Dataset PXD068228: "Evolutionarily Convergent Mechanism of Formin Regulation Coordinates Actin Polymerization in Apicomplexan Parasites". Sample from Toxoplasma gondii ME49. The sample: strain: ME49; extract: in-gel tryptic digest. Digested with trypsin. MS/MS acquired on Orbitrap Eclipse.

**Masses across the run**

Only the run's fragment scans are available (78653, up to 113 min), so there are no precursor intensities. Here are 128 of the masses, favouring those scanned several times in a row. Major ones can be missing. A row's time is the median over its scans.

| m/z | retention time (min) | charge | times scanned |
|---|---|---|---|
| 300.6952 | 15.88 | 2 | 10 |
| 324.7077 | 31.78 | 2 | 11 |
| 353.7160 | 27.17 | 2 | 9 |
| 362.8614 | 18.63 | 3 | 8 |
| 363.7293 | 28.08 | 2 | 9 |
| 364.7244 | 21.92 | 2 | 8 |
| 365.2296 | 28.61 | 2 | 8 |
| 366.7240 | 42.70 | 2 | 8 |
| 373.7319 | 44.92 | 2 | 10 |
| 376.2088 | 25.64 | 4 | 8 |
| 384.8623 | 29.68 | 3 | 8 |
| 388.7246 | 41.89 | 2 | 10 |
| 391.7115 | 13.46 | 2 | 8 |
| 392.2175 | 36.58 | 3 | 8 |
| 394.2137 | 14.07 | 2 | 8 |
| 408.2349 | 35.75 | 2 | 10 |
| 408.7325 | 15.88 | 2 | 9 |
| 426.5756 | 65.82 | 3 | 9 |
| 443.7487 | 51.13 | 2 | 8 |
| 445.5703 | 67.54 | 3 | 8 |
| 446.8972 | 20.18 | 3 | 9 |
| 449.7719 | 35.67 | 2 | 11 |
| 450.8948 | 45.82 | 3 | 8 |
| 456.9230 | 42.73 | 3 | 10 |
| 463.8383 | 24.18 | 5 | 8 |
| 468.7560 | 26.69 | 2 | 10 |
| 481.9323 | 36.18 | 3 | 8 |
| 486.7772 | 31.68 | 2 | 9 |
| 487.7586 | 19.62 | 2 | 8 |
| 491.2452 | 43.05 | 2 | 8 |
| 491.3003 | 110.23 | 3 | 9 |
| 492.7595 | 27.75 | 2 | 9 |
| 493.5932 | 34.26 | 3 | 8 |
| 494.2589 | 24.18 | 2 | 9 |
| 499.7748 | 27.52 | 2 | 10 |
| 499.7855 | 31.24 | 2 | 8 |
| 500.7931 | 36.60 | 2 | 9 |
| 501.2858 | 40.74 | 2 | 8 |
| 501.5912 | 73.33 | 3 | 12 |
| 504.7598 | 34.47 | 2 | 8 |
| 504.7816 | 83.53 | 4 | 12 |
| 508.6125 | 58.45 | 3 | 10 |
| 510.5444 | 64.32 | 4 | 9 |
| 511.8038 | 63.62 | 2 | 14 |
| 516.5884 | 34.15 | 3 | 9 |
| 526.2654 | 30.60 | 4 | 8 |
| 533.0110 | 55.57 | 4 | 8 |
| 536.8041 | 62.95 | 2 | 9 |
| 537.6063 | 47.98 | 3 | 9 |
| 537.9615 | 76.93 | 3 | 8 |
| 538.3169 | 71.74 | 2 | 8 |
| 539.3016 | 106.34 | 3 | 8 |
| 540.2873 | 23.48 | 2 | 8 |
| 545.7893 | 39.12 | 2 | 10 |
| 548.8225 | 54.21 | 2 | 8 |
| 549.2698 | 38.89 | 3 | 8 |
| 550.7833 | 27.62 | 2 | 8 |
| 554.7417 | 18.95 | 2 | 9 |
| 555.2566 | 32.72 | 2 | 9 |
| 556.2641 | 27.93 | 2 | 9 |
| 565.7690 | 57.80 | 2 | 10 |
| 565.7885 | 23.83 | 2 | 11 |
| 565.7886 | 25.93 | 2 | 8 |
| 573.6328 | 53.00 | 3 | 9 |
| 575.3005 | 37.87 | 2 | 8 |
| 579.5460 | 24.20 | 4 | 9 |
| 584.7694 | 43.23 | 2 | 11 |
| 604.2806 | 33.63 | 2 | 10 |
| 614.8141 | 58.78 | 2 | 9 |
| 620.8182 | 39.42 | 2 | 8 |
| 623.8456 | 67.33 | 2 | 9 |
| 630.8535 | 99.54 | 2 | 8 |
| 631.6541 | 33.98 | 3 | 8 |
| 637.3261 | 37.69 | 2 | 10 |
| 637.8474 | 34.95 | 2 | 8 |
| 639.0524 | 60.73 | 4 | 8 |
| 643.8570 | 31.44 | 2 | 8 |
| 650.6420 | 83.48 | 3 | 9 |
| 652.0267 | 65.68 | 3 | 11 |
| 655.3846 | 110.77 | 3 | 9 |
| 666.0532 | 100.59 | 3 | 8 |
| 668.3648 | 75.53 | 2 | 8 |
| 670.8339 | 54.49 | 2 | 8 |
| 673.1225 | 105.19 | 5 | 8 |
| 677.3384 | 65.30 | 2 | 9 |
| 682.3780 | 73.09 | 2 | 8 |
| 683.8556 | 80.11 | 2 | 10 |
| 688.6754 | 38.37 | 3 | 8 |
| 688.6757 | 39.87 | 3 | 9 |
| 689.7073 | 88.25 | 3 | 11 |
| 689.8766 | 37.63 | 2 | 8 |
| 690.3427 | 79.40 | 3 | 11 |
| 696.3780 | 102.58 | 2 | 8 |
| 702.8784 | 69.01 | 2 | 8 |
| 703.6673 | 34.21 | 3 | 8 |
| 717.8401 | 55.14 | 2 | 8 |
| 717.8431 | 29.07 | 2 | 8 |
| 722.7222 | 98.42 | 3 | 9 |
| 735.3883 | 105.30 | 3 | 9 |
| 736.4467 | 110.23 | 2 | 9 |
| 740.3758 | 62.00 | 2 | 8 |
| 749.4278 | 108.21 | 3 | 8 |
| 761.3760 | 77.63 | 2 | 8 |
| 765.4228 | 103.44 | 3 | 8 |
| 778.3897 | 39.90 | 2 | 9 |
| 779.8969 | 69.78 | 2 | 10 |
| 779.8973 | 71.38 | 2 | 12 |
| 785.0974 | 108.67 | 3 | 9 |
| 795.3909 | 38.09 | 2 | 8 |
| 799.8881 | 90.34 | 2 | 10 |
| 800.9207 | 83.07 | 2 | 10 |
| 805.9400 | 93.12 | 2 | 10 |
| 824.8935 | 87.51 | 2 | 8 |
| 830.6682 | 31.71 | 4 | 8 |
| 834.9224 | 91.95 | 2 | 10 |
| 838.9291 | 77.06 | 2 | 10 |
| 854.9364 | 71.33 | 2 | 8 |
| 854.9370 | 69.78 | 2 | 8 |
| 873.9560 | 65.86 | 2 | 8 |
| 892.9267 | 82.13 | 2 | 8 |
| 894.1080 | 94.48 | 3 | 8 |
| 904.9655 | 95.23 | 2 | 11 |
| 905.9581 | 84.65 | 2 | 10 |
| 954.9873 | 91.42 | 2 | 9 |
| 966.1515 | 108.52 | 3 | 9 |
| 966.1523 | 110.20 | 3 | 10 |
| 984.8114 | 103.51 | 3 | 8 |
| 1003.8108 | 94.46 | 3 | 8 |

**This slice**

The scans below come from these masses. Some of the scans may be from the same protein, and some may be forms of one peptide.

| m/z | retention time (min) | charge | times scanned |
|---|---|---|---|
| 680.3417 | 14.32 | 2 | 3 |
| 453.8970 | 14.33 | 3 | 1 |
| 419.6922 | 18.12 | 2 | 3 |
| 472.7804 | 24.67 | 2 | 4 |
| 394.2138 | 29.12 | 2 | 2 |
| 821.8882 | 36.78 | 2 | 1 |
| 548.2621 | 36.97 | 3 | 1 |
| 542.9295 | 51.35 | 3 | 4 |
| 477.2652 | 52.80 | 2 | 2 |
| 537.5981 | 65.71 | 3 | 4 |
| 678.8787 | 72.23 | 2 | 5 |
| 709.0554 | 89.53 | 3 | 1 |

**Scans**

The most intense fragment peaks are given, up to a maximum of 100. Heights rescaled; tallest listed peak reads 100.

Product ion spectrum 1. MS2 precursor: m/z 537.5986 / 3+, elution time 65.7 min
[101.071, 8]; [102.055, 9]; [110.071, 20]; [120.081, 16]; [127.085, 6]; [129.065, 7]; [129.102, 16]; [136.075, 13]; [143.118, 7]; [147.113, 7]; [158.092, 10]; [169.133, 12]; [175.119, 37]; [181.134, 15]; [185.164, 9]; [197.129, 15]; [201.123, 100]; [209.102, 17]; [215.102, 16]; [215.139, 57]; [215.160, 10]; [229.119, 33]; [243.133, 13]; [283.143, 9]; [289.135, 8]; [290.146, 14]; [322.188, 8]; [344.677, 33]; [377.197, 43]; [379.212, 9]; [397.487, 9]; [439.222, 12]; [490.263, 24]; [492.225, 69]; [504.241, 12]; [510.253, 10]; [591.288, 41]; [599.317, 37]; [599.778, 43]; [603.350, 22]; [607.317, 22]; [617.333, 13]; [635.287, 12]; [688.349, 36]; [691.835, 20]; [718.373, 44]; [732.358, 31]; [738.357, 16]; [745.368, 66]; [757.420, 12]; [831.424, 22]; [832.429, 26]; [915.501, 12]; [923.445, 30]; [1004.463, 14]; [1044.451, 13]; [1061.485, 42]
Best candidate: DLLAHGMQGPVDAMR
Confidence in the match: 0.99
Alternatives: nothing close
Source protein: Carrier superfamily protein (TGME49_208560, S8FC35)
Peaks accounted for:
mz,ion
201.12,a2
492.23,y4
745.37,y7
377.20,y3
599.78,y11++
1061.49,y10
591.29,y5
175.12,y1
688.35,y6
344.68,y6++
229.12,b2
923.45,b9
607.32,b6
110.07,immonium H
691.84,y13++
209.10,internal-AH
215.10,internal-VD
738.36,b7
197.13,internal-PV
1004.46,y9
1044.45,y10-NH3
169.13,internal-PV-CO
635.29,y12++
158.09,y1-NH3
379.21,internal-LAHG
289.14,y2-NH3
322.19,internal-LAH
101.07,immonium Q

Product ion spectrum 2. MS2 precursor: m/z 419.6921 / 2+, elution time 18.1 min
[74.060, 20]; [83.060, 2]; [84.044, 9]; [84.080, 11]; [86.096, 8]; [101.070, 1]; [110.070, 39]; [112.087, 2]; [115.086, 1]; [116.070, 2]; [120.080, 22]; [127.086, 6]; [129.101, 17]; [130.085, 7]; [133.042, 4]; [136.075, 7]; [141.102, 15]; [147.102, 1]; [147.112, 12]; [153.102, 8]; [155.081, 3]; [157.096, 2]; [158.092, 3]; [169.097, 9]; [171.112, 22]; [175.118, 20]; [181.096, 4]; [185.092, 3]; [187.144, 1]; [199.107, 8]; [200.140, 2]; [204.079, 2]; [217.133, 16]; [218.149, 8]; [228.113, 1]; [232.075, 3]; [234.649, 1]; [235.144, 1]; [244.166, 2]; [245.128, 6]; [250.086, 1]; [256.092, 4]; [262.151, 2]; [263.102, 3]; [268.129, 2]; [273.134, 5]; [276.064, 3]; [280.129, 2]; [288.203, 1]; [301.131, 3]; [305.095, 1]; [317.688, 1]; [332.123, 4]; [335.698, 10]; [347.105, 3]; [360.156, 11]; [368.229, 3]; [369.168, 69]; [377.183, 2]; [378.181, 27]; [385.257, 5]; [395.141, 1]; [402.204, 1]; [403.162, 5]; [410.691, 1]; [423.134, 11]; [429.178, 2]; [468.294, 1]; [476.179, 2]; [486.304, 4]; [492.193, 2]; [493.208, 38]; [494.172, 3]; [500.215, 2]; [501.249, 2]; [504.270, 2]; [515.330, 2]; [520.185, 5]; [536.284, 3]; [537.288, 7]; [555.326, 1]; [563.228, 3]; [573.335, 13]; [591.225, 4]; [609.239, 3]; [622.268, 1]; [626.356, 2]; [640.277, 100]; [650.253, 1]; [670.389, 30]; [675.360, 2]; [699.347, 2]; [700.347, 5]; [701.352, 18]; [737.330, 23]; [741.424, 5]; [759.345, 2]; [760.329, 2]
Best candidate: TPFDC[+57.0215]AK
Confidence in the match: 0.99
Alternatives: nothing close
Source protein: Carrier superfamily protein (TGME49_208560, S8FC35)
Peaks accounted for:
mz,ion
640.28,y5
369.17,y6++
493.21,y4
378.18,y3
737.33,y6
171.11,a2
120.08,immonium F
74.06,a1
129.10,y1-H2O
217.13,internal-PF-CO
147.11,y1
84.08,immonium K-NH3
423.13,internal-FDC[+57.0215]
360.16,internal-PFD
218.15,y2
199.11,b2
130.09,y1-NH3
245.13,internal-PF
520.19,internal-PFDC[+57.0215]
133.04,immonium C(cam)
181.10,b2-H2O
591.23,internal-PFDC[+57.0215]A
347.11,internal-DC[+57.0215]A
276.06,internal-DC[+57.0215]
263.10,internal-FD
232.08,internal-C[+57.0215]A
494.17,internal-FDC[+57.0215]A
476.18,y4-NH3
200.14,y2-H2O
204.08,internal-C[+57.0215]A-CO
622.27,y5-H2O

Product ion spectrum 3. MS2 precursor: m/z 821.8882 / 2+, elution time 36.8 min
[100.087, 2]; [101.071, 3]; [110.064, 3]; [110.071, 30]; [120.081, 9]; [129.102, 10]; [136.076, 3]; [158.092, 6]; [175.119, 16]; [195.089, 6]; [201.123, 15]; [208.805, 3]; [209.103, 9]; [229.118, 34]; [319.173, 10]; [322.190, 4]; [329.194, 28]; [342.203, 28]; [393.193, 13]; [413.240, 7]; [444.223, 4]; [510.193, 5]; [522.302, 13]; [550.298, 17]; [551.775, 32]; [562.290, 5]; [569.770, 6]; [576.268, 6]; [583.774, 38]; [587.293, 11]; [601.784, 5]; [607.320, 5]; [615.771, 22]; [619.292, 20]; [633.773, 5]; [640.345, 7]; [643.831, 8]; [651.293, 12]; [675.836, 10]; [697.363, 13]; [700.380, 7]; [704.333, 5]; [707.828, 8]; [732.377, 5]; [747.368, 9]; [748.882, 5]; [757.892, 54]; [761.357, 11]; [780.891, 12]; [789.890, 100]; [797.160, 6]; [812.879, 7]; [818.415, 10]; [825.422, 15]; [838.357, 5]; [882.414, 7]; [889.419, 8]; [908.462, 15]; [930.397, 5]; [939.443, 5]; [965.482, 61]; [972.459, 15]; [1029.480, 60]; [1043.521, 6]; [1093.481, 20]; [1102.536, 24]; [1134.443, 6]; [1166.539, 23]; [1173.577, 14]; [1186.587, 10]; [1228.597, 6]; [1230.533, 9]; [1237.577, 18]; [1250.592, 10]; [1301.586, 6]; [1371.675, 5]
Against scan 1, this peptide measures about 31.99 Da heavier. The peaks in common include that scan's b2, b6 and y1. Shifted by that mass, divided by the ion's charge: that scan's y10 to 1093.48, y11++ to 615.77, y12++ to 651.29, y13++ to 707.83.
Best candidate: DLLAHGM[+15.9949]QGPVDAM[+15.9949]R
Confidence in the match: 0.99
Alternatives: nothing close
Source protein: Carrier superfamily protein (TGME49_208560, S8FC35)
Peaks accounted for:
mz,ion
789.89,p-CH4SO++
1029.48,y10-CH4SO
583.77,y11-CH4SO++
229.12,b2
110.07,immonium H
342.20,b3
329.19,y3-CH4SO
1166.54,y11-CH4SO
615.77,y11++
619.29,y12-CH4SO++
1093.48,y10
1237.58,y12-CH4SO
550.30,b5
175.12,y1
972.46,y9-CH4SO
201.12,a2
825.42,y8-CH4SO
697.36,y7-CH4SO
393.19,y3
522.30,a5
651.29,y12++
761.36,y7
675.84,y13-CH4SO++
818.42,b8-CH4SO
1186.59,b12-CH4SO
1250.59,b12
1230.53,y11
707.83,y13++
889.42,y8
812.88,p-H2O++
640.35,y6-CH4SO
882.41,b8
413.24,b4
1301.59,y12
158.09,y1-NH3
607.32,b6
704.33,y6
939.44,b9
444.22,y4-CH4SO
322.19,internal-LAH
101.07,immonium Q

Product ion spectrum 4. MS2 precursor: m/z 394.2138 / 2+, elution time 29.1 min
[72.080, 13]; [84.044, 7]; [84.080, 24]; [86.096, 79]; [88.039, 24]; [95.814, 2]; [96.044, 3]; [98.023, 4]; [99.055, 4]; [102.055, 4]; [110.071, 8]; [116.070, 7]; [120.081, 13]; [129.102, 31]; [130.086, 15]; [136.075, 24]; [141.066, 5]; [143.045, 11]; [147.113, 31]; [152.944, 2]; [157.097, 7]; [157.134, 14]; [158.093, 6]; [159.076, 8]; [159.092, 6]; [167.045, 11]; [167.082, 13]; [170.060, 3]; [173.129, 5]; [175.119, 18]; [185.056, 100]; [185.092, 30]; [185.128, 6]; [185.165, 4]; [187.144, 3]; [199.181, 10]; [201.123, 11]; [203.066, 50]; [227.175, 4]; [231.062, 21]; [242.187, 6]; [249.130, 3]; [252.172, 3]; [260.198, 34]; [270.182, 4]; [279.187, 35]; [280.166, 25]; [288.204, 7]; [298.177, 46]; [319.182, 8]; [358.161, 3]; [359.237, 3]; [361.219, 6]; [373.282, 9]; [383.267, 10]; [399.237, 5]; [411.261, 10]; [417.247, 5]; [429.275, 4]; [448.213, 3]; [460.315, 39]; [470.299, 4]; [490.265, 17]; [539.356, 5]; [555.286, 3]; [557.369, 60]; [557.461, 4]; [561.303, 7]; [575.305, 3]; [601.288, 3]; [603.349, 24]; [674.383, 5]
Best candidate: DDPSILK
Confidence in the match: 0.99
Alternatives: nothing close
Source protein: Carrier superfamily protein (TGME49_208560, S8FC35)
Peaks accounted for:
mz,ion
86.10,immonium L/I
557.37,y5
203.07,a2
298.18,internal-PSI
460.32,y4
279.19,y5++
260.20,y2
147.11,y1
129.10,y1-H2O
280.17,internal-PSI-H2O
84.08,immonium K-NH3
88.04,a1
231.06,b2
130.09,y1-NH3
411.26,internal-PSIL
373.28,y3
242.19,y2-H2O
539.36,y5-H2O
270.18,y5-H2O++

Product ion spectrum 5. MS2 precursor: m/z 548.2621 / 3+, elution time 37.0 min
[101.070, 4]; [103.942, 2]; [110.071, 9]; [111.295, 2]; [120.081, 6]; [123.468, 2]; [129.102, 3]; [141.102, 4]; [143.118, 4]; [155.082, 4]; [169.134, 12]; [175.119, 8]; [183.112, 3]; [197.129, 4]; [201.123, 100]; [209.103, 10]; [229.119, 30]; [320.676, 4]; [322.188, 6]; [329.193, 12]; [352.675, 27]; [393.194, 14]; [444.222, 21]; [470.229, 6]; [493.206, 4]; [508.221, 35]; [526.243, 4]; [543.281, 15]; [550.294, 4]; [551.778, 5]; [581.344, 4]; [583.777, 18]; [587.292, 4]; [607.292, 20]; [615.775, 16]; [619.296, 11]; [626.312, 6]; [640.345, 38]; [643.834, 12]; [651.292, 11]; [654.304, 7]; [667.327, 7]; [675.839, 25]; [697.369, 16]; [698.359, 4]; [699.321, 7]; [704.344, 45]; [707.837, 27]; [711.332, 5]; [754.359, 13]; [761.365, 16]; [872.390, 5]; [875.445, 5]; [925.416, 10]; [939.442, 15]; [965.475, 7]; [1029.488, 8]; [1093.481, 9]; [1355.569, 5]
Same neutral mass as scan 3, at another charge and at about the same time. Shared peaks include that scan's y1, y3, y6, y7, y10, y11++, y12++ and y13++.
Best candidate: DLLAHGM[+15.9949]QGPVDAM[+15.9949]R
Confidence in the match: 0.99
Alternatives: nothing close
Source protein: Carrier superfamily protein (TGME49_208560, S8FC35)
Peaks accounted for:
mz,ion
201.12,a2
704.34,y6
640.35,y6-CH4SO
508.22,y4
229.12,b2
707.84,y13++
352.68,y6++
675.84,y13-CH4SO++
444.22,y4-CH4SO
607.29,y5
583.78,y11-CH4SO++
697.37,y7-CH4SO
761.37,y7
615.78,y11++
939.44,b9
393.19,y3
754.36,b7
329.19,y3-CH4SO
169.13,internal-PV-CO
651.29,y12++
619.30,y12-CH4SO++
209.10,internal-AH
110.07,immonium H
1093.48,y10
175.12,y1
1029.49,y10-CH4SO
699.32,y13-NH3++
322.19,internal-LAH
875.45,b9-CH4SO
872.39,y8-NH3
197.13,internal-PV
155.08,internal-GP
320.68,y6-CH4SO++
101.07,immonium Q

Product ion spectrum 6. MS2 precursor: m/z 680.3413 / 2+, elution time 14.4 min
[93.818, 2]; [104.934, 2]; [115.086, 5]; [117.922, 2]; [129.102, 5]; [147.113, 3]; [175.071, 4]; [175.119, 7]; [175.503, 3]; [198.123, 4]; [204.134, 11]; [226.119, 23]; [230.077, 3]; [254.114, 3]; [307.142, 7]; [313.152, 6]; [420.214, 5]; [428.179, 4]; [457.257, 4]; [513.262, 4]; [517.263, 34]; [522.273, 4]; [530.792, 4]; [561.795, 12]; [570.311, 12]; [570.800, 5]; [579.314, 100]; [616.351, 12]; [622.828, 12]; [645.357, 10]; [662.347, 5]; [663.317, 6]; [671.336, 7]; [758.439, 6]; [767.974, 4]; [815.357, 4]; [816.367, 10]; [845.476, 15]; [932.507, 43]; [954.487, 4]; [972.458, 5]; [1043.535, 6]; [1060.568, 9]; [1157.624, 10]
Best candidate: DSPQSSLKPSEGK
Confidence in the match: 0.99
Alternatives: nothing close
Source protein: Carrier superfamily protein (TGME49_208560, S8FC35)
Peaks accounted for:
mz,ion
579.31,y11++
932.51,y9
517.26,y5
226.12,internal-PQ
845.48,y8
622.83,y12++
570.31,y11-H2O++
204.13,y2
645.36,y6
1157.62,y11
1060.57,y10
671.34,p-H2O++
1043.54,y10-NH3
758.44,y7
313.15,internal-SPQ
129.10,y1-H2O
420.21,y4
570.80,y11-NH3++
530.79,y10++
175.07,a2
428.18,b4
198.12,internal-PQ-CO
522.27,y10-NH3++
147.11,y1

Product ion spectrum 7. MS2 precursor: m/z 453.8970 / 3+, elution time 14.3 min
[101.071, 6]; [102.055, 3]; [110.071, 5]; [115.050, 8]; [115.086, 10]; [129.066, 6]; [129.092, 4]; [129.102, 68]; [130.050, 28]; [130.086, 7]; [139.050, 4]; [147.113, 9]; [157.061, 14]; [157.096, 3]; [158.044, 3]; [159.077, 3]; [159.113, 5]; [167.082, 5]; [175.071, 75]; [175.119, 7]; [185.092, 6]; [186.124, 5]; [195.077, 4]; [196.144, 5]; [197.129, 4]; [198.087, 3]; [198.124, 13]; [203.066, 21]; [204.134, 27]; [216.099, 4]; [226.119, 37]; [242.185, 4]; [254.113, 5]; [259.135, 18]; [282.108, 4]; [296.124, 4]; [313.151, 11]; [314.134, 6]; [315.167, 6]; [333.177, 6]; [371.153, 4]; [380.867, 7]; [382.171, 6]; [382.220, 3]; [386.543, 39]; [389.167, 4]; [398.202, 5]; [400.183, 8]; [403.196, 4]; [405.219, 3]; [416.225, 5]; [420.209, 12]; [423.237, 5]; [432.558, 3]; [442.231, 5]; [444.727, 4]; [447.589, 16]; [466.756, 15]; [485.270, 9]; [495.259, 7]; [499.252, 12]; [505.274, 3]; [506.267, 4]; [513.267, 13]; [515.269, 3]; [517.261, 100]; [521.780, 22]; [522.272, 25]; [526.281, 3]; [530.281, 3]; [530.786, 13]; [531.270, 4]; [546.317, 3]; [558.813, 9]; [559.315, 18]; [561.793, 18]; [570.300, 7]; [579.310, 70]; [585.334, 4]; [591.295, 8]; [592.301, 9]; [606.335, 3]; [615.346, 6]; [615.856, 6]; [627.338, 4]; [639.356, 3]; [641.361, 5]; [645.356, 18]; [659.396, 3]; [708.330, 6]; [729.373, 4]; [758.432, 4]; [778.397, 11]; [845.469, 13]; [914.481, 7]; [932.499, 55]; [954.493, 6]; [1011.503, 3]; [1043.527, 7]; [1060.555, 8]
The same neutral mass as scan 6, in a different charge state and at about the same time. Recurring here: that scan's y5, y6, y7, y8, y9, y10, y10++ and y11++.
Best candidate: DSPQSSLKPSEGK
Confidence in the match: 0.99
Alternatives: nothing close
Source protein: Carrier superfamily protein (TGME49_208560, S8FC35)
Peaks accounted for:
mz,ion
517.26,y5
175.07,a2
579.31,y11++
129.10,y1-H2O
932.50,y9
386.54,y11+++
226.12,internal-PQ
204.13,y2
522.27,y10-NH3++
521.78,y10-H2O++
203.07,b2
259.14,y5++
645.36,y6
466.76,y9++
198.12,internal-PQ-CO
513.27,internal-PQSSL
530.79,y10++
845.47,y8
420.21,y4
499.25,y5-H2O
313.15,internal-SPQ
147.11,y1
400.18,internal-SPQS
1060.56,y10
130.09,y1-NH3
1043.53,y10-NH3
570.30,y11-H2O++
314.13,internal-PSE
101.07,immonium Q
185.09,internal-SP
315.17,y3-H2O
333.18,y3
167.08,internal-SP-H2O
423.24,y8++
442.23,internal-KPSE
186.12,y2-H2O
641.36,internal-PQSSLK
296.12,internal-PSE-H2O
216.10,internal-QS
758.43,y7
242.19,internal-LK
627.34,y6-H2O
282.11,b3-H2O
371.15,internal-PSEG
157.10,internal-SP-CO
102.06,immonium E
198.09,internal-QS-H2O

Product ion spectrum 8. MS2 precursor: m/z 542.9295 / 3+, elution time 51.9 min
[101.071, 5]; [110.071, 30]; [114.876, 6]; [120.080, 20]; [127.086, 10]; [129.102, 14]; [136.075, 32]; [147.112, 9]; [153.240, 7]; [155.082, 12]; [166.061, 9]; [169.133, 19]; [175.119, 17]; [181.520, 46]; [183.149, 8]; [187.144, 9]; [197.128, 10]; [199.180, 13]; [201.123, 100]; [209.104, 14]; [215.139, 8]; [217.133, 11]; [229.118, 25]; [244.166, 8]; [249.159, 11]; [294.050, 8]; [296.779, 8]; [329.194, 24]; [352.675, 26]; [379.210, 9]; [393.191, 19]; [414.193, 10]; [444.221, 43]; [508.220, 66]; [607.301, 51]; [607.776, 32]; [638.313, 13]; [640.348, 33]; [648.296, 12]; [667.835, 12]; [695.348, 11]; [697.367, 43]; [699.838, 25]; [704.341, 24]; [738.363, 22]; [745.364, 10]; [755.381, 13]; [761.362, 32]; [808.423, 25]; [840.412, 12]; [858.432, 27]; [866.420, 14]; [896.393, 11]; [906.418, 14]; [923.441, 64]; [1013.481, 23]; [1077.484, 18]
Compared with scan 3, the neutral mass is about 16.00 Da lighter. Recurring here: that scan's b2, y1, y3, y6 and y7. Shifted by that mass, divided by the ion's charge: scan 3's b8 to 866.42, b9 to 923.44, y10 to 1077.48, y11++ to 607.78, y13++ to 699.84.
Best candidate: DLLAHGMQGPVDAM[+15.9949]R
Confidence in the match: 0.99
Alternatives: nothing close
Source protein: Carrier superfamily protein (TGME49_208560, S8FC35)
Peaks accounted for:
mz,ion
201.12,a2
508.22,y4
923.44,b9
444.22,y4-CH4SO
697.37,y7-CH4SO
761.36,y7
607.78,y11++
110.07,immonium H
352.68,y6++
229.12,b2
699.84,y13++
704.34,y6
329.19,y3-CH4SO
1013.48,y10-CH4SO
738.36,b7
393.19,y3
169.13,internal-PV-CO
1077.48,y10
175.12,y1
866.42,b8
209.10,internal-AH
906.42,b9-NH3
667.84,y13-CH4SO++
155.08,internal-GP
127.09,internal-GP-CO
197.13,internal-PV
379.21,internal-LAHG
101.07,immonium Q

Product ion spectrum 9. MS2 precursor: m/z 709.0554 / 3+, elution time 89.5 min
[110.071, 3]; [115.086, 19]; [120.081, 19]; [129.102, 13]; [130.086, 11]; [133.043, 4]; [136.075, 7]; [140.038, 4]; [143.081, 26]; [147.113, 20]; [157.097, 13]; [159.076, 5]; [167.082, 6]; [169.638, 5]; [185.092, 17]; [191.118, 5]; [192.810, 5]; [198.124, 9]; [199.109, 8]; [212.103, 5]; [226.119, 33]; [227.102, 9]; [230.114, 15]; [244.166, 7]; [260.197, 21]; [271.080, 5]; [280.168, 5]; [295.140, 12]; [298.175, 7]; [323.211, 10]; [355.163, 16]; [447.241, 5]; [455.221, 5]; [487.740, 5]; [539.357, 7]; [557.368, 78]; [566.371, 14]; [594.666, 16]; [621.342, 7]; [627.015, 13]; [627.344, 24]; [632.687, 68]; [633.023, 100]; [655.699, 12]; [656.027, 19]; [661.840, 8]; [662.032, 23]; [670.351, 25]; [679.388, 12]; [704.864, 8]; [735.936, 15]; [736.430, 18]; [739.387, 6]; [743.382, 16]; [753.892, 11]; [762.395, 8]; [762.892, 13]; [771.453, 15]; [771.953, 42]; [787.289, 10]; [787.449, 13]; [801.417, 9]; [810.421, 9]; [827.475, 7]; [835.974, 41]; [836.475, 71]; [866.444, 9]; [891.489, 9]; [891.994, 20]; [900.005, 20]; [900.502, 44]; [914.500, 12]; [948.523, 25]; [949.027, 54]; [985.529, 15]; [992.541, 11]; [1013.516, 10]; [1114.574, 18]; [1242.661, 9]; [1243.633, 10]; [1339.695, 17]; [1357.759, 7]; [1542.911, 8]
Relative to scan 4, the neutral mass is about 1337.73 Da heavier. Recurring here: that scan's y1, y2 and y5.
Best candidate: AASPQEALTTVLRDDPSILK
Confidence in the match: 0.99
Alternatives: nothing close
Source protein: Carrier superfamily protein (TGME49_208560, S8FC35)
Peaks accounted for:
mz,ion
633.02,y17+++ 13C
557.37,y5
836.48,y15++ 13C
632.69,y17+++
949.03,y17++ 13C
835.97,y15++
143.08,b2
948.52,y17++
260.20,y2
147.11,y1
900.01,y16++
115.09,a2
355.16,internal-PQE
771.45,y14++
735.94,y13++
230.11,b3
129.10,y1-H2O
679.39,y12++
130.09,y1-NH3
891.49,y16-NH3++
1357.76,y12
539.36,y5-H2O
298.18,internal-PSI
455.22,b5
280.17,internal-PSI-H2O
212.10,b3-H2O

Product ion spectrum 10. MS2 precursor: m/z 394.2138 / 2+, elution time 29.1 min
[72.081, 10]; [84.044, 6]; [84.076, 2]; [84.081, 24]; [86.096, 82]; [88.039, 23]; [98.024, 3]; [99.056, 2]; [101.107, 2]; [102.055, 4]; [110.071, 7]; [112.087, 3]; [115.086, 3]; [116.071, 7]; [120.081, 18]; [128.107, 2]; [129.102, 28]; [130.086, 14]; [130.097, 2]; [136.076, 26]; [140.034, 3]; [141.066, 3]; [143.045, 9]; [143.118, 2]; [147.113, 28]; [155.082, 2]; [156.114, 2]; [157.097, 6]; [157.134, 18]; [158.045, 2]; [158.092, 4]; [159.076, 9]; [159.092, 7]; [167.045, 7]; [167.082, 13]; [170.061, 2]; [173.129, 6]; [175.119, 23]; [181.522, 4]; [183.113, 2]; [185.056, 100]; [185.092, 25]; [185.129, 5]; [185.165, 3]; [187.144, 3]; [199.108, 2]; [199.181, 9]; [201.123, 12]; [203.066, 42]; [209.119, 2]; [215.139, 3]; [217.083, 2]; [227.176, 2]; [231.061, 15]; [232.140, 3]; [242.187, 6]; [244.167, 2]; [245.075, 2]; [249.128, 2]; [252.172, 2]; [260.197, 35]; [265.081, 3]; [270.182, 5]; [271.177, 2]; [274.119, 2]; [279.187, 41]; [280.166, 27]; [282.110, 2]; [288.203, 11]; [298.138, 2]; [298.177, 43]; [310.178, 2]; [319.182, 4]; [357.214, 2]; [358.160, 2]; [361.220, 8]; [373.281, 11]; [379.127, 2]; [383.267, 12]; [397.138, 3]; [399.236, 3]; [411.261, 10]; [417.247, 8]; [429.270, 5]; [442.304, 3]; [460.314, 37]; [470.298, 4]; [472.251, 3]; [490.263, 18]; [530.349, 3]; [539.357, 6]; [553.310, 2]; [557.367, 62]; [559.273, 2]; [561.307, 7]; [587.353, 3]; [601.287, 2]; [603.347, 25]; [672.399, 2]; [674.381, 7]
The same precursor as scan 4 and at about the same time. Shared peaks include scan 4's b2, y1, y2, y3, y4, y5 and y5++.
Best candidate: DDPSILK
Confidence in the match: 0.99
Alternatives: nothing close
Source protein: Carrier superfamily protein (TGME49_208560, S8FC35)
Peaks accounted for:
mz,ion
86.10,immonium L/I
557.37,y5
298.18,internal-PSI
203.07,a2
279.19,y5++
460.31,y4
260.20,y2
147.11,y1
129.10,y1-H2O
280.17,internal-PSI-H2O
84.08,immonium K-NH3
88.04,a1
231.06,b2
130.09,y1-NH3
373.28,y3
411.26,internal-PSIL
539.36,y5-H2O
242.19,y2-H2O
270.18,y5-H2O++
442.30,y4-H2O
397.14,b4-H2O
101.11,immonium K
672.40,y6

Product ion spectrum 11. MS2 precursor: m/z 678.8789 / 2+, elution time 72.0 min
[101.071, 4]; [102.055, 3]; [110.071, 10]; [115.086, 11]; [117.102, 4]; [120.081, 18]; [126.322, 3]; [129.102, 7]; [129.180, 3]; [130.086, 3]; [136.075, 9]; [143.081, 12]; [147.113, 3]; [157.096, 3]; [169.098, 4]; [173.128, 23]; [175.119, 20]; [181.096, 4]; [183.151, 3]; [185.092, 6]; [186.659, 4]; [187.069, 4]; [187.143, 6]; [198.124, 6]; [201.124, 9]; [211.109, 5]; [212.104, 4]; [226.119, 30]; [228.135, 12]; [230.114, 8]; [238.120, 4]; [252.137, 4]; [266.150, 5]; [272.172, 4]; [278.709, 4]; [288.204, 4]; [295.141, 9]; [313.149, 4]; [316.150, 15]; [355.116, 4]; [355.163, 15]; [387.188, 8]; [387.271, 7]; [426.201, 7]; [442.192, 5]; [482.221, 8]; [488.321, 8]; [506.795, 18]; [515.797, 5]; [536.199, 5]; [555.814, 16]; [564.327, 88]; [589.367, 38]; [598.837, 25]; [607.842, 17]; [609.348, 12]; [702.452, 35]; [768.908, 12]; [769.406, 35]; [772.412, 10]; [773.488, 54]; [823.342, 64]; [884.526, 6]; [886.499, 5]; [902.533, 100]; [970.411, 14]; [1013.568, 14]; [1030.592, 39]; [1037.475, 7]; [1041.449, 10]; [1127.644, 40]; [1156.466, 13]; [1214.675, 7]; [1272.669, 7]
Relative to scan 9, the neutral mass is about 768.40 Da lighter. Shared peaks include scan 9's b2 and b3. Moved by the same mass, divided by the ion's charge: that scan's y12 to 589.37 (y5 here), y16++ to 515.80 (y9++ here), y17++ to 564.33 (y10++ here).
Best candidate: AASPQEALTTVLR
Confidence in the match: 0.99
Alternatives: nothing close
Source protein: Carrier superfamily protein (TGME49_208560, S8FC35)
Peaks accounted for:
mz,ion
902.53,y8
564.33,y10++
773.49,y7
1127.64,y10
1030.59,y9
589.37,y5
702.45,y6
226.12,internal-PQ
598.84,y11-H2O++
173.13,internal-TV-CO
175.12,y1
506.80,y9-H2O++
607.84,y11++
555.81,y10-NH3++
355.16,internal-PQE
1013.57,y9-NH3
143.08,b2
115.09,a2
201.12,internal-TV
295.14,internal-SPQ-H2O
230.11,b3
488.32,y4
387.27,y3
426.20,internal-PQEA
1214.68,y11
185.09,internal-SP
884.53,y8-H2O
198.12,internal-PQ-CO
515.80,y9++
442.19,internal-SPQE
313.15,internal-SPQ
288.20,y2
212.10,b3-H2O
101.07,immonium Q
157.10,internal-SP-CO
102.06,immonium E

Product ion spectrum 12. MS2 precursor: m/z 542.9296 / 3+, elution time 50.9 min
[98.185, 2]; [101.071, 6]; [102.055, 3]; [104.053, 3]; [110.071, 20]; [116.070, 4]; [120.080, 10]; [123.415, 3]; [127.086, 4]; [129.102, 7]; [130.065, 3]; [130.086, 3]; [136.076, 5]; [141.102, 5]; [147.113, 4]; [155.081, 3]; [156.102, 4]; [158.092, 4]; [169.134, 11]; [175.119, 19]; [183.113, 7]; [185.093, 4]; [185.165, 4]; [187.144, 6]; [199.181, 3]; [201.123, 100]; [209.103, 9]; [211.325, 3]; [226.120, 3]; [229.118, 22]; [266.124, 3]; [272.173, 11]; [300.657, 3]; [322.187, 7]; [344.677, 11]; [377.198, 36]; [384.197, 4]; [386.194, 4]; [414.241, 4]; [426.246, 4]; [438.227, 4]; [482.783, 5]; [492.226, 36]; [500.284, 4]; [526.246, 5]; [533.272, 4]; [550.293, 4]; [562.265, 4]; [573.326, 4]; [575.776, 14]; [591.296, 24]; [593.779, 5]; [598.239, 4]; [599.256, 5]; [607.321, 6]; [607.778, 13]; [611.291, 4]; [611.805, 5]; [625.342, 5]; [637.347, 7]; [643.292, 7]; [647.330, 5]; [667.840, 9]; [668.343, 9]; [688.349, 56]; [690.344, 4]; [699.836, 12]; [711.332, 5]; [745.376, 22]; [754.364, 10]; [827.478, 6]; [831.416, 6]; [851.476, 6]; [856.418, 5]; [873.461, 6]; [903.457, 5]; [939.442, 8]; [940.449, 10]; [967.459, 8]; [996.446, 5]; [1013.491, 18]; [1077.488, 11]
Same precursor as scan 8. A modification may sit on another residue here, which would move the fragments between the two sites. Shared peaks include that scan's b2, y1, y10, y11++ and y13++.
Best candidate: DLLAHGM[+15.9949]QGPVDAMR
Confidence in the match: 0.99
Alternatives: nothing close
Source protein: Carrier superfamily protein (TGME49_208560, S8FC35)
Peaks accounted for:
mz,ion
201.12,a2
688.35,y6
377.20,y3
492.23,y4
591.30,y5
229.12,b2
745.38,y7
110.07,immonium H
175.12,y1
1013.49,y10-CH4SO
575.78,y11-CH4SO++
607.78,y11++
699.84,y13++
1077.49,y10
344.68,y6++
940.45,b9 13C
754.36,b7
209.10,internal-AH
668.34,y13-CH4SO++ 13C
667.84,y13-CH4SO++
939.44,b9
643.29,y12++
322.19,internal-LAH
607.32,b6
101.07,immonium Q
599.26,y11-NH3++
127.09,internal-GP-CO
550.29,b5
158.09,y1-NH3
266.12,internal-AHG
104.05,immonium M
155.08,internal-GP

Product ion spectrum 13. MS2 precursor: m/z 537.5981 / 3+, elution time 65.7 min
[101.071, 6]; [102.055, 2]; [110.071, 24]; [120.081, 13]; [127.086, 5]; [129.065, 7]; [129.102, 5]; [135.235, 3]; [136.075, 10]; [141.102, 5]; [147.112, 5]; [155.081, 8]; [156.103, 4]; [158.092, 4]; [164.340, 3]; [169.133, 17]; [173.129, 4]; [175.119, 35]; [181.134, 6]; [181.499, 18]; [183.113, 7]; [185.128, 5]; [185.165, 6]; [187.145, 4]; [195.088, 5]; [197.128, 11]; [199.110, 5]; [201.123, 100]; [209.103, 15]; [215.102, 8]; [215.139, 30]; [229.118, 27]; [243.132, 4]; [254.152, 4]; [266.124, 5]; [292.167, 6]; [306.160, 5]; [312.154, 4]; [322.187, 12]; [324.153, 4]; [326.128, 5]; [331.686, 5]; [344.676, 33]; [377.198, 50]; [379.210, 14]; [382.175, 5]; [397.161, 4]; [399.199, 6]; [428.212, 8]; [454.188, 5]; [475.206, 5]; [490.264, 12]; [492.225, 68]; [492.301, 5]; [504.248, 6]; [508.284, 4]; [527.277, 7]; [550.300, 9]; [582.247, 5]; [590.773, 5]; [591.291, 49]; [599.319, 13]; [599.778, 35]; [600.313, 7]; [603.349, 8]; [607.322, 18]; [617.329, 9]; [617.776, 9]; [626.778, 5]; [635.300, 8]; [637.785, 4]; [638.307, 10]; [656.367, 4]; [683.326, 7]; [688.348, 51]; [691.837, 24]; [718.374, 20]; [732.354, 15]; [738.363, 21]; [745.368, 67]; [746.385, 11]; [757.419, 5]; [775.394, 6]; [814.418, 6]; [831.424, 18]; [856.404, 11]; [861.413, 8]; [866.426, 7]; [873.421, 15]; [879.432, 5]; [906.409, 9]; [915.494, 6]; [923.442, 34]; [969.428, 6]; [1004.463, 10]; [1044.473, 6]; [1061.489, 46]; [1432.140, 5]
Same precursor as scan 1 and at about the same time. Recurring here: that scan's y6, y6++, y7, y9, y10, y11++, y12++ and y13++.
Best candidate: DLLAHGMQGPVDAMR
Confidence in the match: 0.99
Alternatives: nothing close
Source protein: Carrier superfamily protein (TGME49_208560, S8FC35)
Peaks accounted for:
mz,ion
201.12,a2
492.23,y4
745.37,y7
688.35,y6
377.20,y3
591.29,y5
1061.49,y10
175.12,y1
599.78,y11++
923.44,b9
344.68,y6++
229.12,b2
110.07,immonium H
691.84,y13++
738.36,b7
607.32,b6
169.13,internal-PV-CO
209.10,internal-AH
873.42,y8
379.21,internal-LAHG
322.19,internal-LAH
197.13,internal-PV
856.40,y8-NH3
1004.46,y9
906.41,b9-NH3
550.30,b5
635.30,y12++
155.08,internal-GP
215.10,internal-VD
428.21,y8-H2O++
683.33,y13-NH3++
866.43,b8
101.07,immonium Q
306.16,y2
127.09,internal-GP-CO
626.78,y12-NH3++
454.19,internal-HGMQ
195.09,internal-HG
590.77,y11-H2O++
326.13,internal-HGM
185.13,internal-LA
266.12,internal-AHG
254.15,internal-GPV
312.15,internal-PVD
158.09,y1-NH3

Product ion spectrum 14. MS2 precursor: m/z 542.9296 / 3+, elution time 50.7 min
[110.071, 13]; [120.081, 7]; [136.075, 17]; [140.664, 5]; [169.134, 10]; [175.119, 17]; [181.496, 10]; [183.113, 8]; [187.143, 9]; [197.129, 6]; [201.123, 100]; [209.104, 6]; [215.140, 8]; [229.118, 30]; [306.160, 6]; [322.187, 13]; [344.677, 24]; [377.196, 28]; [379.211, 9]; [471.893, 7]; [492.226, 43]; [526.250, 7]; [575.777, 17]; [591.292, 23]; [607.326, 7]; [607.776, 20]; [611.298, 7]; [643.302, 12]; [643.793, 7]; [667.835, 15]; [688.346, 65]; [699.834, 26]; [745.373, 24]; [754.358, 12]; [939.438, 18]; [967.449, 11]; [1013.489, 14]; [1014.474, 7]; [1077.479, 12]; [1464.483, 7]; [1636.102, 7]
The same precursor as scan 12 and at about the same time. Shared peaks include that scan's y5, y6, y6++, y7, y10, y11++, y12++ and y13++.
Best candidate: DLLAHGM[+15.9949]QGPVDAMR
Confidence in the match: 0.99
Alternatives: nothing close
Source protein: Carrier superfamily protein (TGME49_208560, S8FC35)
Peaks accounted for:
mz,ion
201.12,a2
688.35,y6
492.23,y4
229.12,b2
377.20,y3
699.83,y13++
745.37,y7
344.68,y6++
591.29,y5
607.78,y11++
939.44,b9
175.12,y1
575.78,y11-CH4SO++
667.84,y13-CH4SO++
1013.49,y10-CH4SO
322.19,internal-LAH
110.07,immonium H
643.30,y12++
1077.48,y10
754.36,b7
169.13,internal-PV-CO
379.21,internal-LAHG
611.30,y12-CH4SO++
607.33,b6
197.13,internal-PV
209.10,internal-AH
306.16,y2

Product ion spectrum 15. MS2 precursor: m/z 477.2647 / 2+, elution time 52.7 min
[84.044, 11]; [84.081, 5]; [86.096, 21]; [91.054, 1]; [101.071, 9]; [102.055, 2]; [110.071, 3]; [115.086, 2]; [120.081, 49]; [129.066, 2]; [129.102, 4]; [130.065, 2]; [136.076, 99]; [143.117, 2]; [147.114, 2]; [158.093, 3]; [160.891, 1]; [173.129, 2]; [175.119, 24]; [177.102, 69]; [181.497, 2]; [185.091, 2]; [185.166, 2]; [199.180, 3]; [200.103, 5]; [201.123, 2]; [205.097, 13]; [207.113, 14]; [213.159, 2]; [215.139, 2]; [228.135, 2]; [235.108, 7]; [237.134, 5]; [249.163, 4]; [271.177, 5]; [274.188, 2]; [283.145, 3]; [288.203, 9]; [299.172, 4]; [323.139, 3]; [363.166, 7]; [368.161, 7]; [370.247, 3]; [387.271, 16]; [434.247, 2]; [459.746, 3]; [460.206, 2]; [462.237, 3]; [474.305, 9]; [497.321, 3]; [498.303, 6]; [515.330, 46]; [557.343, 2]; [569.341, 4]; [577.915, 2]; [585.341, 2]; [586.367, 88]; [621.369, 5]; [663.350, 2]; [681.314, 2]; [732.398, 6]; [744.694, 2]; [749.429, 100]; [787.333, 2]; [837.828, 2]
Best candidate: GFYAQVLR
Confidence in the match: 0.99
Alternatives: nothing close
Source protein: Carrier superfamily protein (TGME49_208560, S8FC35)
Peaks accounted for:
mz,ion
749.43,y6
136.08,immonium Y
586.37,y5
177.10,a2
120.08,immonium F
515.33,y4
175.12,y1
86.10,immonium L/I
387.27,y3
207.11,internal-YA-CO
205.10,b2
84.04,immonium Q-NH3
288.20,y2
101.07,immonium Q
368.16,b3
235.11,internal-YA
363.17,internal-YAQ
498.30,y4-NH3
732.40,y6-NH3
271.18,y2-NH3
200.10,internal-AQ
569.34,y5-NH3
299.17,internal-AQV
497.32,y4-H2O
462.24,internal-YAQV
370.25,y3-NH3
158.09,y1-NH3
185.17,internal-VL-CO
228.14,internal-QV
213.16,internal-VL

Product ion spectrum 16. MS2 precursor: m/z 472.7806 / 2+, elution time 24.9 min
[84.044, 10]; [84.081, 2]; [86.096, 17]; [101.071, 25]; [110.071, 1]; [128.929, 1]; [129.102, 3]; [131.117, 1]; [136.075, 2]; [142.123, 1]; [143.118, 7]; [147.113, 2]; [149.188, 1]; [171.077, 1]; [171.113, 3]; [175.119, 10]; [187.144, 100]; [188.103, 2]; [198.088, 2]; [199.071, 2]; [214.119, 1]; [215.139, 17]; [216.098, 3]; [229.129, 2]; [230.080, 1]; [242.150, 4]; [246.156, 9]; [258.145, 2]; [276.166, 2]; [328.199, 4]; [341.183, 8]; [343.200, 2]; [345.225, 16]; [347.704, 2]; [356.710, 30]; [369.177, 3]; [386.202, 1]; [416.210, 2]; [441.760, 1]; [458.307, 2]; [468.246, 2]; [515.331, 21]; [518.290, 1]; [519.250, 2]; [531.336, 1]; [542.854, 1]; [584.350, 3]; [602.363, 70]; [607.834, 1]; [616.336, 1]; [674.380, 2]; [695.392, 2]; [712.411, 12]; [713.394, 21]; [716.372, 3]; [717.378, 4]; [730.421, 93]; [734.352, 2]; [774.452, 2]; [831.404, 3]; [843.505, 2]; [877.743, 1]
Best candidate: TLQSGIVAR
Confidence in the match: 0.99
Alternatives: nothing close
Source protein: Carrier superfamily protein (TGME49_208560, S8FC35)
Peaks accounted for:
mz,ion
187.14,a2
730.42,y7
602.36,y6
356.71,y7-H2O++
101.07,immonium Q
515.33,y5
713.39,y7-NH3
86.10,immonium L/I
215.14,b2
345.23,y3
712.41,y7-H2O
175.12,y1
84.04,immonium Q-NH3
246.16,y2
143.12,internal-GI-CO
242.15,internal-LQ
328.20,y3-NH3
216.10,internal-QS
171.11,internal-GI
584.35,y6-H2O
229.13,y2-NH3
343.20,b3
458.31,y4
258.15,internal-SGI
843.51,y8
198.09,internal-QS-H2O
188.10,internal-QS-CO
386.20,internal-LQSG

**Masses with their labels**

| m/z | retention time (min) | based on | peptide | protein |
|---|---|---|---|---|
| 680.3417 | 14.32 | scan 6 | DSPQSSLKPSEGK | Carrier superfamily protein (S8FC35) |
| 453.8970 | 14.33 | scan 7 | DSPQSSLKPSEGK | Carrier superfamily protein (S8FC35) |
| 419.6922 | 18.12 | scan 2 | TPFDC[+57.0215]AK | Carrier superfamily protein (S8FC35) |
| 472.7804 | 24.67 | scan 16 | TLQSGIVAR | Carrier superfamily protein (S8FC35) |
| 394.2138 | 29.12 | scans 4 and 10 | DDPSILK | Carrier superfamily protein (S8FC35) |
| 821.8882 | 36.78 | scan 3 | DLLAHGM[+15.9949]QGPVDAM[+15.9949]R | Carrier superfamily protein (S8FC35) |
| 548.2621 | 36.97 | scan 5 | DLLAHGM[+15.9949]QGPVDAM[+15.9949]R | Carrier superfamily protein (S8FC35) |
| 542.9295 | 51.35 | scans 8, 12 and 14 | DLLAHGM[+15.9949]QGPVDAMR | Carrier superfamily protein (S8FC35) |
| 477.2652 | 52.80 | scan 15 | GFYAQVLR | Carrier superfamily protein (S8FC35) |
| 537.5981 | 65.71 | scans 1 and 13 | DLLAHGMQGPVDAMR | Carrier superfamily protein (S8FC35) |
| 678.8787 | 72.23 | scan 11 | AASPQEALTTVLR | Carrier superfamily protein (S8FC35) |
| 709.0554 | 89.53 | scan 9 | AASPQEALTTVLRDDPSILK | Carrier superfamily protein (S8FC35) |

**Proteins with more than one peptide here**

- Scans 1, 2, 3, 4, 5, 6, 7, 8, 9, 10, 11, 12, 13, 14, 15 and 16: 8 peptides of Carrier superfamily protein (TGME49_208560, S8FC35). These scans cover residues 382-388, 396-415, 420-427, 460-468, 480-492 and 498-512 of its 670 residues.